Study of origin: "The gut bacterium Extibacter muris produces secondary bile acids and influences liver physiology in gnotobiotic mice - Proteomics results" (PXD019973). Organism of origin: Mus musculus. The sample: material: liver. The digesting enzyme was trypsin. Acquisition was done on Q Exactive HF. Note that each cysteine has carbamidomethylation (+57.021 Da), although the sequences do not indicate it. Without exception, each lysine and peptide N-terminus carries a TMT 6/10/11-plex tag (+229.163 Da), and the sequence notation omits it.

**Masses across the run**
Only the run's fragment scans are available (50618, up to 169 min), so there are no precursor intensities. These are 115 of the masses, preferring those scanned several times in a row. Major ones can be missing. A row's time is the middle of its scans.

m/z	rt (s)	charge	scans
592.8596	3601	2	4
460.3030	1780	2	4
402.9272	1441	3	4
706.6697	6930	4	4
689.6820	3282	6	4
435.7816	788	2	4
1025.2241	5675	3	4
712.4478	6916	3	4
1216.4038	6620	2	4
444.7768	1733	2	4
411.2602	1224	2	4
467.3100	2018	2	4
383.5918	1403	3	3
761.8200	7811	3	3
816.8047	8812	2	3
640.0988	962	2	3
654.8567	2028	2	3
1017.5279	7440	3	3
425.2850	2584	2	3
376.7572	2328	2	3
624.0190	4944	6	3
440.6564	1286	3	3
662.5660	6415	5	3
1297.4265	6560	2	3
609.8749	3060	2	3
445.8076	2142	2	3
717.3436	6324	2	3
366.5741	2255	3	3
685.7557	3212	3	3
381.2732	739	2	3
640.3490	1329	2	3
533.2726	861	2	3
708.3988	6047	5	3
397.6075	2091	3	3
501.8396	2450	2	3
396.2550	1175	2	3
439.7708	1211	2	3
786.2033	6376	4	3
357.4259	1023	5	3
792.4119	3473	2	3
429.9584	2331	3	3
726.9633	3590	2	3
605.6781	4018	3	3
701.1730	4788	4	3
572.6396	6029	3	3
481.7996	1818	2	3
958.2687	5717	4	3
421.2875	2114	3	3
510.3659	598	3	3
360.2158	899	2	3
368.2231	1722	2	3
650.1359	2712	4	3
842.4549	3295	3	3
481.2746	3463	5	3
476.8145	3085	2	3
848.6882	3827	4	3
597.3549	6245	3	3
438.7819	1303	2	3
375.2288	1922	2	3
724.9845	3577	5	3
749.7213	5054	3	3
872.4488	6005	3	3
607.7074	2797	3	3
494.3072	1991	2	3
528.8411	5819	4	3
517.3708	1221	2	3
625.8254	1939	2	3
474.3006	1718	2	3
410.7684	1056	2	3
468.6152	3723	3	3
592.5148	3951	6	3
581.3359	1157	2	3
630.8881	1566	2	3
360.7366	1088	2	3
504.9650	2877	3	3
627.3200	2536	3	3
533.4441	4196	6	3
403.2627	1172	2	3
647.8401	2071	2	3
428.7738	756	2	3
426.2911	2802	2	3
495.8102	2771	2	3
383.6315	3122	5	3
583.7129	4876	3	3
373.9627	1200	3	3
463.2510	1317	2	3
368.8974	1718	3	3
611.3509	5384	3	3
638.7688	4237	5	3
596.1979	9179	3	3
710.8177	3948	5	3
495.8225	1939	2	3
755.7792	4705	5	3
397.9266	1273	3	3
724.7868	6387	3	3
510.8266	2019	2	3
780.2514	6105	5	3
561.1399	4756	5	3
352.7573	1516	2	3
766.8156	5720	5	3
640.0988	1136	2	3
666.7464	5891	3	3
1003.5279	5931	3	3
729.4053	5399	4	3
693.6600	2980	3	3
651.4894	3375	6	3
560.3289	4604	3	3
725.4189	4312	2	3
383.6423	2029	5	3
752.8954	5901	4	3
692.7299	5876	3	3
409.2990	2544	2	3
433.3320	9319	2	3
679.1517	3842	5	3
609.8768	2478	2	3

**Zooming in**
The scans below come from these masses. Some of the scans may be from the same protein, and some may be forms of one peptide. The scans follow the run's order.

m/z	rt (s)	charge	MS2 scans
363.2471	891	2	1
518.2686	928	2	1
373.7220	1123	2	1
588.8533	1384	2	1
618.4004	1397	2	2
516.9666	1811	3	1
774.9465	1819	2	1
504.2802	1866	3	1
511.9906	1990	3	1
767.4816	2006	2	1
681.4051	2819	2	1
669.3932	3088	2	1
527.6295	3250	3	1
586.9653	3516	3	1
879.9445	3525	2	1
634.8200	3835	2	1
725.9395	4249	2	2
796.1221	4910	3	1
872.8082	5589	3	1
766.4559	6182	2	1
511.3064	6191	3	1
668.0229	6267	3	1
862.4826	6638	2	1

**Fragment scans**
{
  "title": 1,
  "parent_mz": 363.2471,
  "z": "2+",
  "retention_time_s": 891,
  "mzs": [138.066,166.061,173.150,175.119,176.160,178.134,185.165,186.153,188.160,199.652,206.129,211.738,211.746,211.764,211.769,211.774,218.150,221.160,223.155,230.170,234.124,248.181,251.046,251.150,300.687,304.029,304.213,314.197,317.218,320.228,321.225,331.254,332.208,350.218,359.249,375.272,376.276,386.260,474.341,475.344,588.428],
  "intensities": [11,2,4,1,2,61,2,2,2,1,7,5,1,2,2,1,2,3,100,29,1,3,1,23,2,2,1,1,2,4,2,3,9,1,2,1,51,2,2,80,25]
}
Candidates, best first: unassigned

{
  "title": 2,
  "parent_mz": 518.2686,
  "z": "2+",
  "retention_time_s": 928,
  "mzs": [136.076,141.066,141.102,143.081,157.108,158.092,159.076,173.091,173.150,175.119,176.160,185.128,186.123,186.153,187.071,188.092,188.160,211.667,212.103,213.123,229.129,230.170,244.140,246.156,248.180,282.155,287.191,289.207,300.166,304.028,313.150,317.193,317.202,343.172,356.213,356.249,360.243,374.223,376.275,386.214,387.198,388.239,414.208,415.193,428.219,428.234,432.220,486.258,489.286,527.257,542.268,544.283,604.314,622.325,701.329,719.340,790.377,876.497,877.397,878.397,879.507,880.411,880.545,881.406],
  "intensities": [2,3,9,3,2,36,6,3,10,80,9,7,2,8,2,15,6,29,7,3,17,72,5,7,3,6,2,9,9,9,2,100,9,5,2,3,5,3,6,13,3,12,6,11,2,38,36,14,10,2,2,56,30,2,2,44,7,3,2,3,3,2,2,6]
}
Candidates, best first:
1. SATDN(deam)AAR	high, 99%
What each peak is: 175.119 y1 | 246.156 y2 | 317.193 y3 | 432.220 y4 | 317.202 b1 | 388.239 b2 | 489.286 b3 | 604.314 b4 | 719.340 b5 | 790.377 b6 | 157.108 y1-H2O | 158.092 y1-NH3 | 229.129 y2-NH3 | 300.166 y3-NH3 | 414.208 y4-H2O | 415.193 y4-NH3 | 701.329 b5-H2O | 289.207 a1 | 360.243 a2 | 143.081 internal-AA | 159.076 internal-N(deam)A-CO | 173.091 internal-AT | 187.071 internal-N(deam)A | 230.170 intact tag

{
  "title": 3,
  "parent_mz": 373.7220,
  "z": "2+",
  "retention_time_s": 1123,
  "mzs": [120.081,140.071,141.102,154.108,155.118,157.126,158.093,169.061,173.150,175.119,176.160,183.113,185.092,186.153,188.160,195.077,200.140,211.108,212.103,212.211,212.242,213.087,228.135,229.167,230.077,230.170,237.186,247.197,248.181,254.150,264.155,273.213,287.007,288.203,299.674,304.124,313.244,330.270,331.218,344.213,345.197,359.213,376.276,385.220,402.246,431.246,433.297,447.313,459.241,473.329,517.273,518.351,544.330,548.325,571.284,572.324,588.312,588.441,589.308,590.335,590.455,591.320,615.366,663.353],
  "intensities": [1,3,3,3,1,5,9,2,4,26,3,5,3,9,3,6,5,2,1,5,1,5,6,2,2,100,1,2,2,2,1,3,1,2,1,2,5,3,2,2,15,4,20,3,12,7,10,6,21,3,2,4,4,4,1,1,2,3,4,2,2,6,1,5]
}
Candidates, best first: unidentified

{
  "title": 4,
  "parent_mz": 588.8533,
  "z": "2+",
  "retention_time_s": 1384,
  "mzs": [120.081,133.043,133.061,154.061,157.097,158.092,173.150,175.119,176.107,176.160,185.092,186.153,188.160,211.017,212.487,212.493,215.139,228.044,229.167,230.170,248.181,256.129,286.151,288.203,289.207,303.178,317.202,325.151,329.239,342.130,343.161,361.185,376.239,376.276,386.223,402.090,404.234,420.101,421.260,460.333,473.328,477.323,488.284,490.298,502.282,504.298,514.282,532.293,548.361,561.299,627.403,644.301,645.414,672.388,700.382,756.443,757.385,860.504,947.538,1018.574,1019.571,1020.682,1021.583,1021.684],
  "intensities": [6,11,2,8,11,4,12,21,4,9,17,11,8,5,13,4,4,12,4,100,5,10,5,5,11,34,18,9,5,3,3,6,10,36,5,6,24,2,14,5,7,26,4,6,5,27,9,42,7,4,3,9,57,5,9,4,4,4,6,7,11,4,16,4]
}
Candidates, best first:
1. SSQPATK	high, 99%
What each peak is: 376.276 y1 | 477.323 y2 | 548.361 y3 | 645.414 y4 | 860.504 y6 | 317.202 b1 | 404.234 b2 | 532.293 b3 | 700.382 b5 | 627.403 y4-H2O | 756.443 y5-NH3 | 386.223 b2-H2O | 514.282 b3-H2O | 289.207 a1 | 376.239 a2 | 504.298 a3 | 672.388 a5 | 230.170 intact tag

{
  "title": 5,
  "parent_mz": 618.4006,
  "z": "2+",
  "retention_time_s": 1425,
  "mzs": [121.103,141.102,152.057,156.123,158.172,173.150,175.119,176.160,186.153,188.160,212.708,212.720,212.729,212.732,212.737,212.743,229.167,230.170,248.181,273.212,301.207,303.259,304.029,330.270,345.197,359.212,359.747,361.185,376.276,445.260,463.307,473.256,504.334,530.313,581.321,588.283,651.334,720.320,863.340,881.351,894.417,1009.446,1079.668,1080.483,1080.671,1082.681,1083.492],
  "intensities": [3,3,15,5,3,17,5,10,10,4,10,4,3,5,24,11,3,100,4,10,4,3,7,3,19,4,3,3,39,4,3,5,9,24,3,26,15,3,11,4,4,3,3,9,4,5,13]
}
Candidates, best first: not identified

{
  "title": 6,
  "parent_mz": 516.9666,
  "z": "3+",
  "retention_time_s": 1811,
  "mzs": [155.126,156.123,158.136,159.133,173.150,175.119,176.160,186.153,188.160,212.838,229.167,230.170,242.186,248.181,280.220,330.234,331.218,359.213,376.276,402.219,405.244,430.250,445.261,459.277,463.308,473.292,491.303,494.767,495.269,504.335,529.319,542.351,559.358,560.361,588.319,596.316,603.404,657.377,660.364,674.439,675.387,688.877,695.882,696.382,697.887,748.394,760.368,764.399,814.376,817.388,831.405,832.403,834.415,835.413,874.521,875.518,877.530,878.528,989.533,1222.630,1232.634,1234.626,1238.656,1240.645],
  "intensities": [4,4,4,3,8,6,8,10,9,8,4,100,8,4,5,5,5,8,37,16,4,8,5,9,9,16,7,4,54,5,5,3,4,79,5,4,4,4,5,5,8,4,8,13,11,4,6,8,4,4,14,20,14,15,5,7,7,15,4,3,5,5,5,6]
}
Candidates, best first:
1. GDDKDPSK	high, 99%
What each peak is: 376.276 y1 | 463.308 y2 | 560.361 y3 | 675.387 y4 | 402.219 b2 | 989.533 b5 | 495.269 b5^2 | 542.351 y3-H2O | 657.377 y4-H2O | 588.319 internal-DDK | 230.170 intact tag

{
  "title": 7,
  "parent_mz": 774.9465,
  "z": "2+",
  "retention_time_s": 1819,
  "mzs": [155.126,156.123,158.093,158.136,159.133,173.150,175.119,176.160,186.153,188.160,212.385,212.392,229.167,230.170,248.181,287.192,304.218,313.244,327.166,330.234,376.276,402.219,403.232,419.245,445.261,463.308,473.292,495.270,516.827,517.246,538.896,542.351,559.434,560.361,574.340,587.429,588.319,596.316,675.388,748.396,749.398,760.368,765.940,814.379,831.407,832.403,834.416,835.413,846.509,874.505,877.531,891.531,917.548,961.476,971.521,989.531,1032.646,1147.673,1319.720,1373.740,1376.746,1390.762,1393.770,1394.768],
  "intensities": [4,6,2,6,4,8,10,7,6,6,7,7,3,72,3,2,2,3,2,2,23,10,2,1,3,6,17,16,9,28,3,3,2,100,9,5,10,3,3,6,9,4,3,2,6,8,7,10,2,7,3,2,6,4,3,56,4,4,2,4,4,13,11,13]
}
Same neutral mass as scan 6, at another charge and at about the same time. Recurring here: scan 6's b2, b5, b5^2, y1, y2, y3 and y4.
Candidates, best first:
1. GDDKDPSK	high, 99%
What each peak is: 376.276 y1 | 463.308 y2 | 560.361 y3 | 675.388 y4 | 1032.646 y5 | 516.827 y5^2 | 1147.673 y6 | 574.340 y6^2 | 287.192 b1 | 402.219 b2 | 517.246 b3 | 874.505 b4 | 989.531 b5 | 495.270 b5^2 | 542.351 y3-H2O | 971.521 b5-H2O | 846.509 a4 | 765.940 precursor-H2O^2 | 473.292 internal-DK | 588.319 internal-DDK | 230.170 intact tag

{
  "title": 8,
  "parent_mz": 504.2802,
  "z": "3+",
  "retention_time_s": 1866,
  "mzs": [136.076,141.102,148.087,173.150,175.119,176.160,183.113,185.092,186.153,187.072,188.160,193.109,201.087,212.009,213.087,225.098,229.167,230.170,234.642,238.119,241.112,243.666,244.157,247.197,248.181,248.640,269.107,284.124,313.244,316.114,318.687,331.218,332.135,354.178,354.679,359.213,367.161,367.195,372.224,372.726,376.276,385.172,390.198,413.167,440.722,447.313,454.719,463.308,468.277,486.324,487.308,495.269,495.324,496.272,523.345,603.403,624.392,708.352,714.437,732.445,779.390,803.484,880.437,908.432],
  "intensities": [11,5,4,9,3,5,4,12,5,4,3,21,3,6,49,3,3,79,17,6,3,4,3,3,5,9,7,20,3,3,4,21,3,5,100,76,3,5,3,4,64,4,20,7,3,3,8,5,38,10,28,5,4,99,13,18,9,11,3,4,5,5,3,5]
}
Candidates, best first:
1. EHPDAEVQK	high, 99%
What each peak is: 376.276 y1 | 603.403 y3 | 732.445 y4 | 803.484 y5 | 359.213 b1 | 496.272 b2 | 248.640 b2^2 | 708.352 b4 | 354.679 b4^2 | 779.390 b5 | 390.198 b5^2 | 908.432 b6 | 454.719 b6^2 | 486.324 y2-H2O | 487.308 y2-NH3 | 244.157 y2-NH3^2 | 714.437 y4-H2O | 331.218 a1 | 468.277 a2 | 880.437 a6 | 185.092 internal-PD-CO | 187.072 internal-DA | 201.087 internal-AE | 213.087 internal-PD | 284.124 internal-PDA | 316.114 internal-DAE | 413.167 internal-PDAE | 230.170 intact tag

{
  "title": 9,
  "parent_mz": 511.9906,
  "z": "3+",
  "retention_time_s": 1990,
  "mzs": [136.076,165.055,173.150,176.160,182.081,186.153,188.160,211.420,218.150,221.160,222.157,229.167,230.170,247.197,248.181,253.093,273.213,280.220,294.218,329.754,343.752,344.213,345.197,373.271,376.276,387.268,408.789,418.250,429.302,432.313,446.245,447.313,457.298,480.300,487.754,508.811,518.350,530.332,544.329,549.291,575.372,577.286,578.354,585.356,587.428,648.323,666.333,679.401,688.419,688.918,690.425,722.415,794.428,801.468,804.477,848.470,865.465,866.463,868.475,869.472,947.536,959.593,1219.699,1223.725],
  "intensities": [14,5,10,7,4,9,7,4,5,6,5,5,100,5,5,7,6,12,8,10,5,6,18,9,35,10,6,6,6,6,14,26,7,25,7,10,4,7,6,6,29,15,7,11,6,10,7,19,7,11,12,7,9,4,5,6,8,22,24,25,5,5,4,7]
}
Candidates, best first:
1. KVSADGAAK	high, 99%
What each peak is: 376.276 y1 | 447.313 y2 | 518.350 y3 | 575.372 y4 | 848.470 y7 | 947.536 y8 | 587.428 b1 | 294.218 b1^2 | 343.752 b2^2 | 387.268 b3^2 | 959.593 b5 | 480.300 b5^2 | 508.811 b6^2 | 544.329 b7^2 | 429.302 y2-H2O | 230.170 intact tag

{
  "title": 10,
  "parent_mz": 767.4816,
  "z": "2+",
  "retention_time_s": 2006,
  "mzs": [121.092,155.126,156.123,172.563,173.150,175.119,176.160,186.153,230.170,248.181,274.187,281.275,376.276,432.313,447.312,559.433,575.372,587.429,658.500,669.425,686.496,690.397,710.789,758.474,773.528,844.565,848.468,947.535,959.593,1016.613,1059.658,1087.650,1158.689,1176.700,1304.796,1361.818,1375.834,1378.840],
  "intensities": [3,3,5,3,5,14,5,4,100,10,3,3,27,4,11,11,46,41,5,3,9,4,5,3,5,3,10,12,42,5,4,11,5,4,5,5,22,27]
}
The same neutral mass as scan 9, at another charge and at about the same time. Recurring here: scan 9's b1, b5, y1, y2, y4, y7 and y8.
Candidates, best first:
1. KVSADGAAK	high, 99%
What each peak is: 376.276 y1 | 447.312 y2 | 575.372 y4 | 690.397 y5 | 848.468 y7 | 947.535 y8 | 587.429 b1 | 686.496 b2 | 773.528 b3 | 844.565 b4 | 959.593 b5 | 1016.613 b6 | 1087.650 b7 | 1158.689 b8 | 559.433 a1 | 658.500 a2 | 1059.658 a7 | 758.474 precursor-H2O^2 | 230.170 intact tag

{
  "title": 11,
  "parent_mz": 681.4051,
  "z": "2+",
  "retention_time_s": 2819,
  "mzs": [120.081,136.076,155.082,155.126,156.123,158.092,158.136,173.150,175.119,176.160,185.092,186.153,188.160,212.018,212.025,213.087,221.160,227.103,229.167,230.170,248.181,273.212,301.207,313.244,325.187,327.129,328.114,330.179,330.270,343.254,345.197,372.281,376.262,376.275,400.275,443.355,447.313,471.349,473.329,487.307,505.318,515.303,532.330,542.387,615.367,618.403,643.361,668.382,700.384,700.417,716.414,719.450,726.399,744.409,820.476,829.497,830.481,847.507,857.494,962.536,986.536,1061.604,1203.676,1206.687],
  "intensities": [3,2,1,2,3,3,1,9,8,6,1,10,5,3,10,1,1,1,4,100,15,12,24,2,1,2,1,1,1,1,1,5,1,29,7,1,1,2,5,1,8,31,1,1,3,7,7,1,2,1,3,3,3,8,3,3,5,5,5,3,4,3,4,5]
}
Candidates, best first:
1. AVDQTIEK	high, 99%
What each peak is: 376.275 y1 | 505.318 y2 | 618.403 y3 | 719.450 y4 | 847.507 y5 | 962.536 y6 | 1061.604 y7 | 301.207 b1 | 400.275 b2 | 515.303 b3 | 643.361 b4 | 744.409 b5 | 857.494 b6 | 986.536 b7 | 829.497 y5-H2O | 830.481 y5-NH3 | 726.399 b5-H2O | 273.212 a1 | 372.281 a2 | 487.307 a3 | 615.367 a4 | 716.414 a5 | 230.170 intact tag

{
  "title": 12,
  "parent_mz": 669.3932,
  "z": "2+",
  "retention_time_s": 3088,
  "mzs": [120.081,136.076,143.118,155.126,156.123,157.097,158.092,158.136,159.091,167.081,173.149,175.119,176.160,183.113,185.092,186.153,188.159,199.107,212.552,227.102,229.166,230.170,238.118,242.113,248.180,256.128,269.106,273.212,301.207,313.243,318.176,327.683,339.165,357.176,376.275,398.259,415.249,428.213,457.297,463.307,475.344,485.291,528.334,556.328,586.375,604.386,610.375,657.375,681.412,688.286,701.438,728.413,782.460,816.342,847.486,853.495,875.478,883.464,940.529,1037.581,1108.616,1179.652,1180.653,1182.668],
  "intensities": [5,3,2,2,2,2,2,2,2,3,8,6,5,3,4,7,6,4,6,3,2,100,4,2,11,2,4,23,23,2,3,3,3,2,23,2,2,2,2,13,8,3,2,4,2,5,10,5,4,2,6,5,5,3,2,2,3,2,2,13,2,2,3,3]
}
Candidates, best first:
1. APSATAFSK	high, 99%
What each peak is: 376.275 y1 | 463.307 y2 | 610.375 y3 | 681.412 y4 | 782.460 y5 | 853.495 y6 | 940.529 y7 | 1037.581 y8 | 301.207 b1 | 398.259 b2 | 485.291 b3 | 556.328 b4 | 657.375 b5 | 728.413 b6 | 875.478 b7 | 273.212 a1 | 457.297 a3 | 528.334 a4 | 847.486 a7 | 238.118 internal-PSA-H2O | 256.128 internal-PSA | 357.176 internal-PSAT | 428.213 internal-PSATA | 120.081 imm(F) | 230.170 intact tag

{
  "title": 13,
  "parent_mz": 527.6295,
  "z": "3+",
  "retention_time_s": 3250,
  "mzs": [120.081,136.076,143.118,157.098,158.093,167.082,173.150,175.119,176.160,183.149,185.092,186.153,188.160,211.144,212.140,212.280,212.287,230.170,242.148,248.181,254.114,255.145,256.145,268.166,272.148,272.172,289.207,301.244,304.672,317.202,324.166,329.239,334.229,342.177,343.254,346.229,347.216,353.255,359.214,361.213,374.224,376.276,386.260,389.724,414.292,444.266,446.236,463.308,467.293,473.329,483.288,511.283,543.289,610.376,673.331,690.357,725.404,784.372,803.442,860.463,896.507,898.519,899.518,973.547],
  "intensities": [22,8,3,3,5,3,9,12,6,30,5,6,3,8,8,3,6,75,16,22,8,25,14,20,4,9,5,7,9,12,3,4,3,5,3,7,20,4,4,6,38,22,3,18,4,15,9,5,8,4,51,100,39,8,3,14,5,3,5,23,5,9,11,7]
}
Candidates, best first:
1. SGHPLGLFPSSPR	high, 99%
What each peak is: 175.119 y1 | 272.172 y2 | 446.236 y4 | 543.289 y5 | 272.148 y5^2 | 690.357 y6 | 803.442 y7 | 860.463 y8 | 973.547 y9 | 317.202 b1 | 374.224 b2 | 511.283 b3 | 256.145 b3^2 | 304.672 b4^2 | 361.213 b5^2 | 389.724 b6^2 | 158.093 y1-NH3 | 255.145 y2-NH3 | 342.177 y3-NH3 | 673.331 y6-NH3 | 289.207 a1 | 346.229 a2 | 483.288 a3 | 157.098 internal-PS-CO | 167.082 internal-PS-H2O | 183.149 internal-PL-CO | 185.092 internal-PS | 211.144 internal-PL | 268.166 internal-PLG | 120.081 imm(F) | 230.170 intact tag

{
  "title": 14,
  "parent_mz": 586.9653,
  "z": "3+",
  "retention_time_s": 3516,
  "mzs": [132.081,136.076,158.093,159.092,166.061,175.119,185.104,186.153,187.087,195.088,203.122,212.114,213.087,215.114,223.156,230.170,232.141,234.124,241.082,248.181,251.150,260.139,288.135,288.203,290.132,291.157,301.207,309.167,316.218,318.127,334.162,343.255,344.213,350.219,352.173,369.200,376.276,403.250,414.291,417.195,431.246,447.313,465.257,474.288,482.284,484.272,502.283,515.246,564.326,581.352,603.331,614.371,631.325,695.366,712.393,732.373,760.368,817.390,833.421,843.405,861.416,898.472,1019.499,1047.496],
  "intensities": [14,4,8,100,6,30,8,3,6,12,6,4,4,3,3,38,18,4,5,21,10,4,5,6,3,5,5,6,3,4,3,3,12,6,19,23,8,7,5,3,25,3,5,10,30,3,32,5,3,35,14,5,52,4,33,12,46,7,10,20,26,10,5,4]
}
Candidates, best first:
1. NSAEETWMVIHGR	high, 99%
What each peak is: 175.119 y1 | 232.141 y2 | 369.200 y3 | 185.104 y3^2 | 482.284 y4 | 581.352 y5 | 712.393 y6 | 898.472 y7 | 344.213 b1 | 431.246 b2 | 502.283 b3 | 631.325 b4 | 760.368 b5 | 861.416 b6 | 1047.496 b7 | 158.093 y1-NH3 | 215.114 y2-NH3 | 352.173 y3-NH3 | 465.257 y4-NH3 | 564.326 y5-NH3 | 695.366 y6-NH3 | 484.272 b3-H2O | 843.405 b6-H2O | 316.218 a1 | 403.250 a2 | 474.288 a3 | 603.331 a4 | 732.373 a5 | 833.421 a6 | 1019.499 a7 | 195.088 internal-HG | 223.156 internal-IH-CO | 251.150 internal-IH | 260.139 internal-TW-CO | 288.135 internal-TW | 290.132 internal-WM-CO | 318.127 internal-WM | 350.219 internal-VIH | 417.195 internal-WMV | 159.092 imm(W) | 230.170 intact tag

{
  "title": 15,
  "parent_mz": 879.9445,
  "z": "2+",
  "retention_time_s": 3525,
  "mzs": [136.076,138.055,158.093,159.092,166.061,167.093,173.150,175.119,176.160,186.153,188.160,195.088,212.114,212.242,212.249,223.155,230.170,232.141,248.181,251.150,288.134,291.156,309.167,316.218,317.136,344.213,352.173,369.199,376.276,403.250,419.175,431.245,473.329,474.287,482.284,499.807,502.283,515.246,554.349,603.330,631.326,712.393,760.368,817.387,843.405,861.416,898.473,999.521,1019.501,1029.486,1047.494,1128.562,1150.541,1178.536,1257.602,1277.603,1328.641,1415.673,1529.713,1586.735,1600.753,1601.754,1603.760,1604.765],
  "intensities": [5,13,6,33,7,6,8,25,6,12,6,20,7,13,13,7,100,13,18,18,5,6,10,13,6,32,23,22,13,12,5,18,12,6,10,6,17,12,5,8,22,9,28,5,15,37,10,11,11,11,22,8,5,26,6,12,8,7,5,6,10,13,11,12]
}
Same neutral mass as scan 14, in a different charge state and at about the same time. The peaks in common include that scan's b6, b7, y1, y2, y3, y4, y6 and y7.
Candidates, best first:
1. NSAEETWMVIHGR	high, 99%
What each peak is: 175.119 y1 | 232.141 y2 | 369.199 y3 | 482.284 y4 | 712.393 y6 | 898.473 y7 | 999.521 y8 | 1128.562 y9 | 1257.602 y10 | 1328.641 y11 | 1415.673 y12 | 344.213 b1 | 431.245 b2 | 502.283 b3 | 631.326 b4 | 760.368 b5 | 861.416 b6 | 1047.494 b7 | 1178.536 b8 | 1277.603 b9 | 158.093 y1-NH3 | 352.173 y3-NH3 | 843.405 b6-H2O | 1029.486 b7-H2O | 316.218 a1 | 403.250 a2 | 474.287 a3 | 603.330 a4 | 1019.501 a7 | 1150.541 a8 | 167.093 internal-HG-CO | 195.088 internal-HG | 223.155 internal-IH-CO | 251.150 internal-IH | 288.134 internal-TW | 419.175 internal-TWM | 159.092 imm(W) | 230.170 intact tag

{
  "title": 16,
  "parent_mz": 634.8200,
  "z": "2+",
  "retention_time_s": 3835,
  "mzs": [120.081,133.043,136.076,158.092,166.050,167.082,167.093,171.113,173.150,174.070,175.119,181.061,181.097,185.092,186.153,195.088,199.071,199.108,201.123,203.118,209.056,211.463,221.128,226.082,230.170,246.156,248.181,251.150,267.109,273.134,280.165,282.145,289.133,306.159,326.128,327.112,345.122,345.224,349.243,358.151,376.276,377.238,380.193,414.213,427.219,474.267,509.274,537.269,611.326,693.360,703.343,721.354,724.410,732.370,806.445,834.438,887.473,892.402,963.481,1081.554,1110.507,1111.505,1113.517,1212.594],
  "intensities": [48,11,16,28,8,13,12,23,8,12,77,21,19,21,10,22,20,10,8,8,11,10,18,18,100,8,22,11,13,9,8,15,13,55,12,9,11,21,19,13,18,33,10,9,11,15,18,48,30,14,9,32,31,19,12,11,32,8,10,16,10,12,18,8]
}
Candidates, best first:
1. FCPSIEMR	high, 99%
What each peak is: 175.119 y1 | 306.159 y2 | 732.370 y6 | 892.402 y7 | 377.238 b1 | 537.269 b2 | 721.354 b4 | 834.438 b5 | 963.481 b6 | 158.092 y1-NH3 | 289.133 y2-NH3 | 703.343 b4-H2O | 349.243 a1 | 509.274 a2 | 693.360 a4 | 806.445 a5 | 327.112 internal-CPS-H2O | 345.122 internal-CPS | 427.219 internal-PSIE | 120.081 imm(F) | 133.043 imm(C(cam)) | 230.170 intact tag

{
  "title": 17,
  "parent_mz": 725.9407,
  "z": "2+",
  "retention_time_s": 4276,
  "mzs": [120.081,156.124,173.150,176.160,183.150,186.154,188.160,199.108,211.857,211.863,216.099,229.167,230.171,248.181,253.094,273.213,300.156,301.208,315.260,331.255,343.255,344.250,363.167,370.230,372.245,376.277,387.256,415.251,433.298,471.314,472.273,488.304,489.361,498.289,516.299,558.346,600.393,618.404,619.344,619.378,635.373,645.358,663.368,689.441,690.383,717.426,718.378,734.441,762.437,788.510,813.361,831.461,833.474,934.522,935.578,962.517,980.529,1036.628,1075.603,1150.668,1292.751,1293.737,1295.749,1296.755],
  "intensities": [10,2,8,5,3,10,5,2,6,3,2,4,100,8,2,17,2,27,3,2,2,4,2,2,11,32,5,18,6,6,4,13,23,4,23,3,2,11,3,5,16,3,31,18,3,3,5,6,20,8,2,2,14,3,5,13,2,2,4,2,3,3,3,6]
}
Candidates, best first:
1. ANTFVAELK	high, 99%
What each peak is: 376.277 y1 | 489.361 y2 | 618.404 y3 | 689.441 y4 | 788.510 y5 | 935.578 y6 | 1036.628 y7 | 1150.668 y8 | 301.208 b1 | 415.251 b2 | 516.299 b3 | 663.368 b4 | 762.437 b5 | 833.474 b6 | 962.517 b7 | 1075.603 b8 | 600.393 y3-H2O | 498.289 b3-H2O | 645.358 b4-H2O | 273.213 a1 | 387.256 a2 | 488.304 a3 | 635.373 a4 | 734.441 a5 | 934.522 a7 | 717.426 precursor-NH3^2 | 216.099 internal-NT | 300.156 internal-VAE | 363.167 internal-NTF | 120.081 imm(F) | 230.171 intact tag
Further peaks fit a co-eluting peptide: AAVSCLWGK, 2+, precursor 725.42. Ions: 372.245 b2 | 433.298 y2 | 471.314 b3 | 558.346 b4 | 619.378 y3 | 718.378 b5 | 831.461 b6

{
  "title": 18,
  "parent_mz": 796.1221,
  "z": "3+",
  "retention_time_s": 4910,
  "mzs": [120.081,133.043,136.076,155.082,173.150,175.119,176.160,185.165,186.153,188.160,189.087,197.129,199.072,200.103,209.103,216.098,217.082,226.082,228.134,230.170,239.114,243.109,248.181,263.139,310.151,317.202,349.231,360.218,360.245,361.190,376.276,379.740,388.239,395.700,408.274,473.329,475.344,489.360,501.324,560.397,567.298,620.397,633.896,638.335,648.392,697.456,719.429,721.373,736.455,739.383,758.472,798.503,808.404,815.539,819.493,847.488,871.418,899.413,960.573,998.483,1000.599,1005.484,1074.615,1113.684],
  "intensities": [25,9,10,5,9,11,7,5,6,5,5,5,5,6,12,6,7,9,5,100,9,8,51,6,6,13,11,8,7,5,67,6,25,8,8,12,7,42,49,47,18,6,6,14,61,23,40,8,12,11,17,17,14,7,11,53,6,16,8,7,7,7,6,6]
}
Candidates, best first:
1. SALFAQINQGESITHALK	high, 99%
What each peak is: 376.276 y1 | 489.360 y2 | 560.397 y3 | 697.456 y4 | 349.231 y4^2 | 798.503 y5 | 317.202 b1 | 388.239 b2 | 501.324 b3 | 648.392 b4 | 719.429 b5 | 847.488 b6 | 960.573 b7 | 1074.615 b8 | 360.245 a2 | 473.329 a3 | 620.397 a4 | 819.493 a6 | 189.087 internal-ES-CO | 199.072 internal-ES-H2O | 200.103 internal-AQ | 209.103 internal-HA | 217.082 internal-ES | 228.134 internal-IN | 239.114 internal-TH | 243.109 internal-NQ | 310.151 internal-THA | 120.081 imm(F) | 230.170 intact tag

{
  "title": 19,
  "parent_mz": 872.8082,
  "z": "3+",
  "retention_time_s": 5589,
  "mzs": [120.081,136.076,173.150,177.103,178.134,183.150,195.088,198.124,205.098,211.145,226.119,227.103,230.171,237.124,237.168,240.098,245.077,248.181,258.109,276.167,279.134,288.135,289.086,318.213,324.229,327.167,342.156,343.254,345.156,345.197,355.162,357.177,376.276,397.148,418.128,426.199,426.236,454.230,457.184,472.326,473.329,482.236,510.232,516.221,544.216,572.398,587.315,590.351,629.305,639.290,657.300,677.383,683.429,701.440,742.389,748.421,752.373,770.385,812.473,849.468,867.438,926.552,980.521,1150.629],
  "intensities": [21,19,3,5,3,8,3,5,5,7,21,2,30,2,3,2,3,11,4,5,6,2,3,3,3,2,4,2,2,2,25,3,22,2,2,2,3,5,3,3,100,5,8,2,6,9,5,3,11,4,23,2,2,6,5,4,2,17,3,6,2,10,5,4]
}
Candidates, best first: unidentified

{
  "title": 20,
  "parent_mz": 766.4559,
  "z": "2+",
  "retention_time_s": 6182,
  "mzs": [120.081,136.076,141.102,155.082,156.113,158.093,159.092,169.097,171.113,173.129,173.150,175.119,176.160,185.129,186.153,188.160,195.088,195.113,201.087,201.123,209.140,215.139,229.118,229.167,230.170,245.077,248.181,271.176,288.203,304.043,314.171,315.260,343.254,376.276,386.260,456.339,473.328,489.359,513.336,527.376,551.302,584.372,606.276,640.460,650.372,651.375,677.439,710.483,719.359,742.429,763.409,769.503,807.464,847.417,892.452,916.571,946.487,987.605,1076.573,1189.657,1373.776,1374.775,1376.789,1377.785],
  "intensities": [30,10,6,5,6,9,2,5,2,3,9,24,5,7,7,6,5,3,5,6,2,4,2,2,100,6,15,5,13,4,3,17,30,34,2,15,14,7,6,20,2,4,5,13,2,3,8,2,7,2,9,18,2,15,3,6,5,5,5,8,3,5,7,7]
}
Candidates, best first:
1. LLALEFAQELR	high, 99%
What each peak is: 175.119 y1 | 288.203 y2 | 763.409 y6 | 892.452 y7 | 1076.573 y9 | 1189.657 y10 | 343.254 b1 | 456.339 b2 | 527.376 b3 | 640.460 b4 | 769.503 b5 | 916.571 b6 | 987.605 b7 | 158.093 y1-NH3 | 271.176 y2-NH3 | 315.260 a1 | 314.171 internal-ALE | 120.081 imm(F) | 230.170 intact tag

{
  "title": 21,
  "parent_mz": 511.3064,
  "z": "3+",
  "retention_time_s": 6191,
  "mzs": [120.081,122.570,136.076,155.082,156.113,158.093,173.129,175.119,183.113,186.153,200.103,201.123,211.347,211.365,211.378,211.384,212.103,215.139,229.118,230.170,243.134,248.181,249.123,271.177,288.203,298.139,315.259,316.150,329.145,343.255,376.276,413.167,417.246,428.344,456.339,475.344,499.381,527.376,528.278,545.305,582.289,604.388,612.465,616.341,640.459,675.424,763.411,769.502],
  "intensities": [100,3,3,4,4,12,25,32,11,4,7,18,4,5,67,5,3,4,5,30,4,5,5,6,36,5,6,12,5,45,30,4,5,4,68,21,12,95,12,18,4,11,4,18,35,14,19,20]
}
Same neutral mass as scan 20, at another charge and at about the same time. Shared peaks include that scan's b1, b2, b3, b4, b5, y1, y2 and y6.
Candidates, best first:
1. LLALEFAQELR	high, 99%
What each peak is: 175.119 y1 | 288.203 y2 | 417.246 y3 | 545.305 y4 | 616.341 y5 | 763.411 y6 | 343.255 b1 | 456.339 b2 | 527.376 b3 | 640.459 b4 | 769.502 b5 | 158.093 y1-NH3 | 271.177 y2-NH3 | 528.278 y4-NH3 | 315.259 a1 | 428.344 a2 | 499.381 a3 | 612.465 a4 | 200.103 internal-AQ | 215.139 internal-LE-CO | 243.134 internal-LE | 329.145 internal-AQE | 120.081 imm(F) | 230.170 intact tag

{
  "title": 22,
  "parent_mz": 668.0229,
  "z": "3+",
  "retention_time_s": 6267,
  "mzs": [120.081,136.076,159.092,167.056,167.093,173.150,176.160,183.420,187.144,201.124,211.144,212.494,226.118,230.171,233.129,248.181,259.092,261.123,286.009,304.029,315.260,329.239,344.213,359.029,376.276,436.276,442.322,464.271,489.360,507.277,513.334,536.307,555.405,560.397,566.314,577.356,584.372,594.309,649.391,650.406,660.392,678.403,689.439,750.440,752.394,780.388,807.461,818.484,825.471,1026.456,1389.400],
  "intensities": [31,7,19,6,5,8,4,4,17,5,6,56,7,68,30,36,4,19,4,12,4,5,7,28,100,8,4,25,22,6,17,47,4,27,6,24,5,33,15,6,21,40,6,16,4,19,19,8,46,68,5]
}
Candidates, best first:
1. NYSWMDIITICK	high, 99%
What each peak is: 376.276 y1 | 536.307 y2 | 649.391 y3 | 750.440 y4 | 344.213 b1 | 507.277 b2 | 594.309 b3 | 780.388 b4 | 1026.456 b6 | 566.314 a3 | 752.394 a4 | 136.076 imm(Y) | 159.092 imm(W) | 230.171 intact tag

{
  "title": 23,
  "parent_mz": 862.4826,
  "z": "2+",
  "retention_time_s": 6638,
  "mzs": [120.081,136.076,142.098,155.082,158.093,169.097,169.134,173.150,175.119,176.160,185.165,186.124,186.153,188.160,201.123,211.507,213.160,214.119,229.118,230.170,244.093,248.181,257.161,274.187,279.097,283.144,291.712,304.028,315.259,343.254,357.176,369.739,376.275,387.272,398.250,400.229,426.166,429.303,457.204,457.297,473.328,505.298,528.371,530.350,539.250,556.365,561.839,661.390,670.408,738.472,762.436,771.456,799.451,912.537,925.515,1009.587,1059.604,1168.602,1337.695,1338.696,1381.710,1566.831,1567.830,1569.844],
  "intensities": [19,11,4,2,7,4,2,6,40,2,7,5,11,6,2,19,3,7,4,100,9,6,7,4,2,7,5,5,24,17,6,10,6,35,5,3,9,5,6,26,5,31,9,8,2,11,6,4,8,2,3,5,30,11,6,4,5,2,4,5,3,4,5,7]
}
Candidates, best first:
1. INVNEIFYDLVR	high, 99%
What each peak is: 175.119 y1 | 274.187 y2 | 387.272 y3 | 925.515 y7 | 1168.602 y9 | 1381.710 y11 | 343.254 b1 | 457.297 b2 | 556.365 b3 | 670.408 b4 | 799.451 b5 | 912.537 b6 | 1059.604 b7 | 1337.695 b9 | 158.093 y1-NH3 | 257.161 y2-NH3 | 315.259 a1 | 429.303 a2 | 528.371 a3 | 771.456 a5 | 185.165 internal-LV-CO | 186.124 internal-NV-CO | 201.123 internal-DL-CO | 213.160 internal-LV | 214.119 internal-NV | 229.118 internal-DL | 244.093 internal-NE | 279.097 internal-YD | 357.176 internal-NEI | 426.166 internal-FYD | 457.204 internal-NVNE | 539.250 internal-IFYD | 120.081 imm(F) | 136.076 imm(Y) | 230.170 intact tag | 1338.696 b9 isotope

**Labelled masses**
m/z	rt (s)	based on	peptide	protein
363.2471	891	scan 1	unknown	-
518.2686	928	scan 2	SATDN(deam)AAR	Ndufs8
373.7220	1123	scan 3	unknown	-
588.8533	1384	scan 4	SSQPATK	Golga3
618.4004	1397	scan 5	unknown	-
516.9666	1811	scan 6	GDDKDPSK	Cyb5b
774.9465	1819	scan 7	GDDKDPSK	Cyb5b
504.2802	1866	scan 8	EHPDAEVQK	Tpmt
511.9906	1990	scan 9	KVSADGAAK	Hmgn1
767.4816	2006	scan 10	KVSADGAAK	Hmgn1
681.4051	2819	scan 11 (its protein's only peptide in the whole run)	AVDQTIEK	Scarb2 (rests on one peptide)
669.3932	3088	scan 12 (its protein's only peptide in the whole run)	APSATAFSK	Cobll1 (rests on one peptide)
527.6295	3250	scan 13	SGHPLGLFPSSPR	Uroc1
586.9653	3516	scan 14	NSAEETWMVIHGR	Cyb5b
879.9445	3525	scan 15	NSAEETWMVIHGR	Cyb5b
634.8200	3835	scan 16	FCPSIEMR	Uroc1
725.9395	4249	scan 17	ANTFVAELK	Mdh2
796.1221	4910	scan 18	SALFAQINQGESITHALK	Cap1
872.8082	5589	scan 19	unknown	-
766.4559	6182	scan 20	LLALEFAQELR	Uroc1
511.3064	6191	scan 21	LLALEFAQELR	Uroc1
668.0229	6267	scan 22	NYSWMDIITICK	Adi1
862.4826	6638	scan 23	INVNEIFYDLVR	Rap1a (or a close relative)

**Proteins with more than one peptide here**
- Scans 6, 7, 14 and 15: 2 peptides of Cytochrome b5 type B (Cyb5b, Q9CQX2). These scans cover residues 32-44 and 104-111 of its 146 residues.
- Scans 13, 16, 20 and 21: 3 peptides of Urocanate hydratase (Uroc1, Q8VC12). These scans cover residues 59-69, 79-86 and 158-170 of its 676 residues.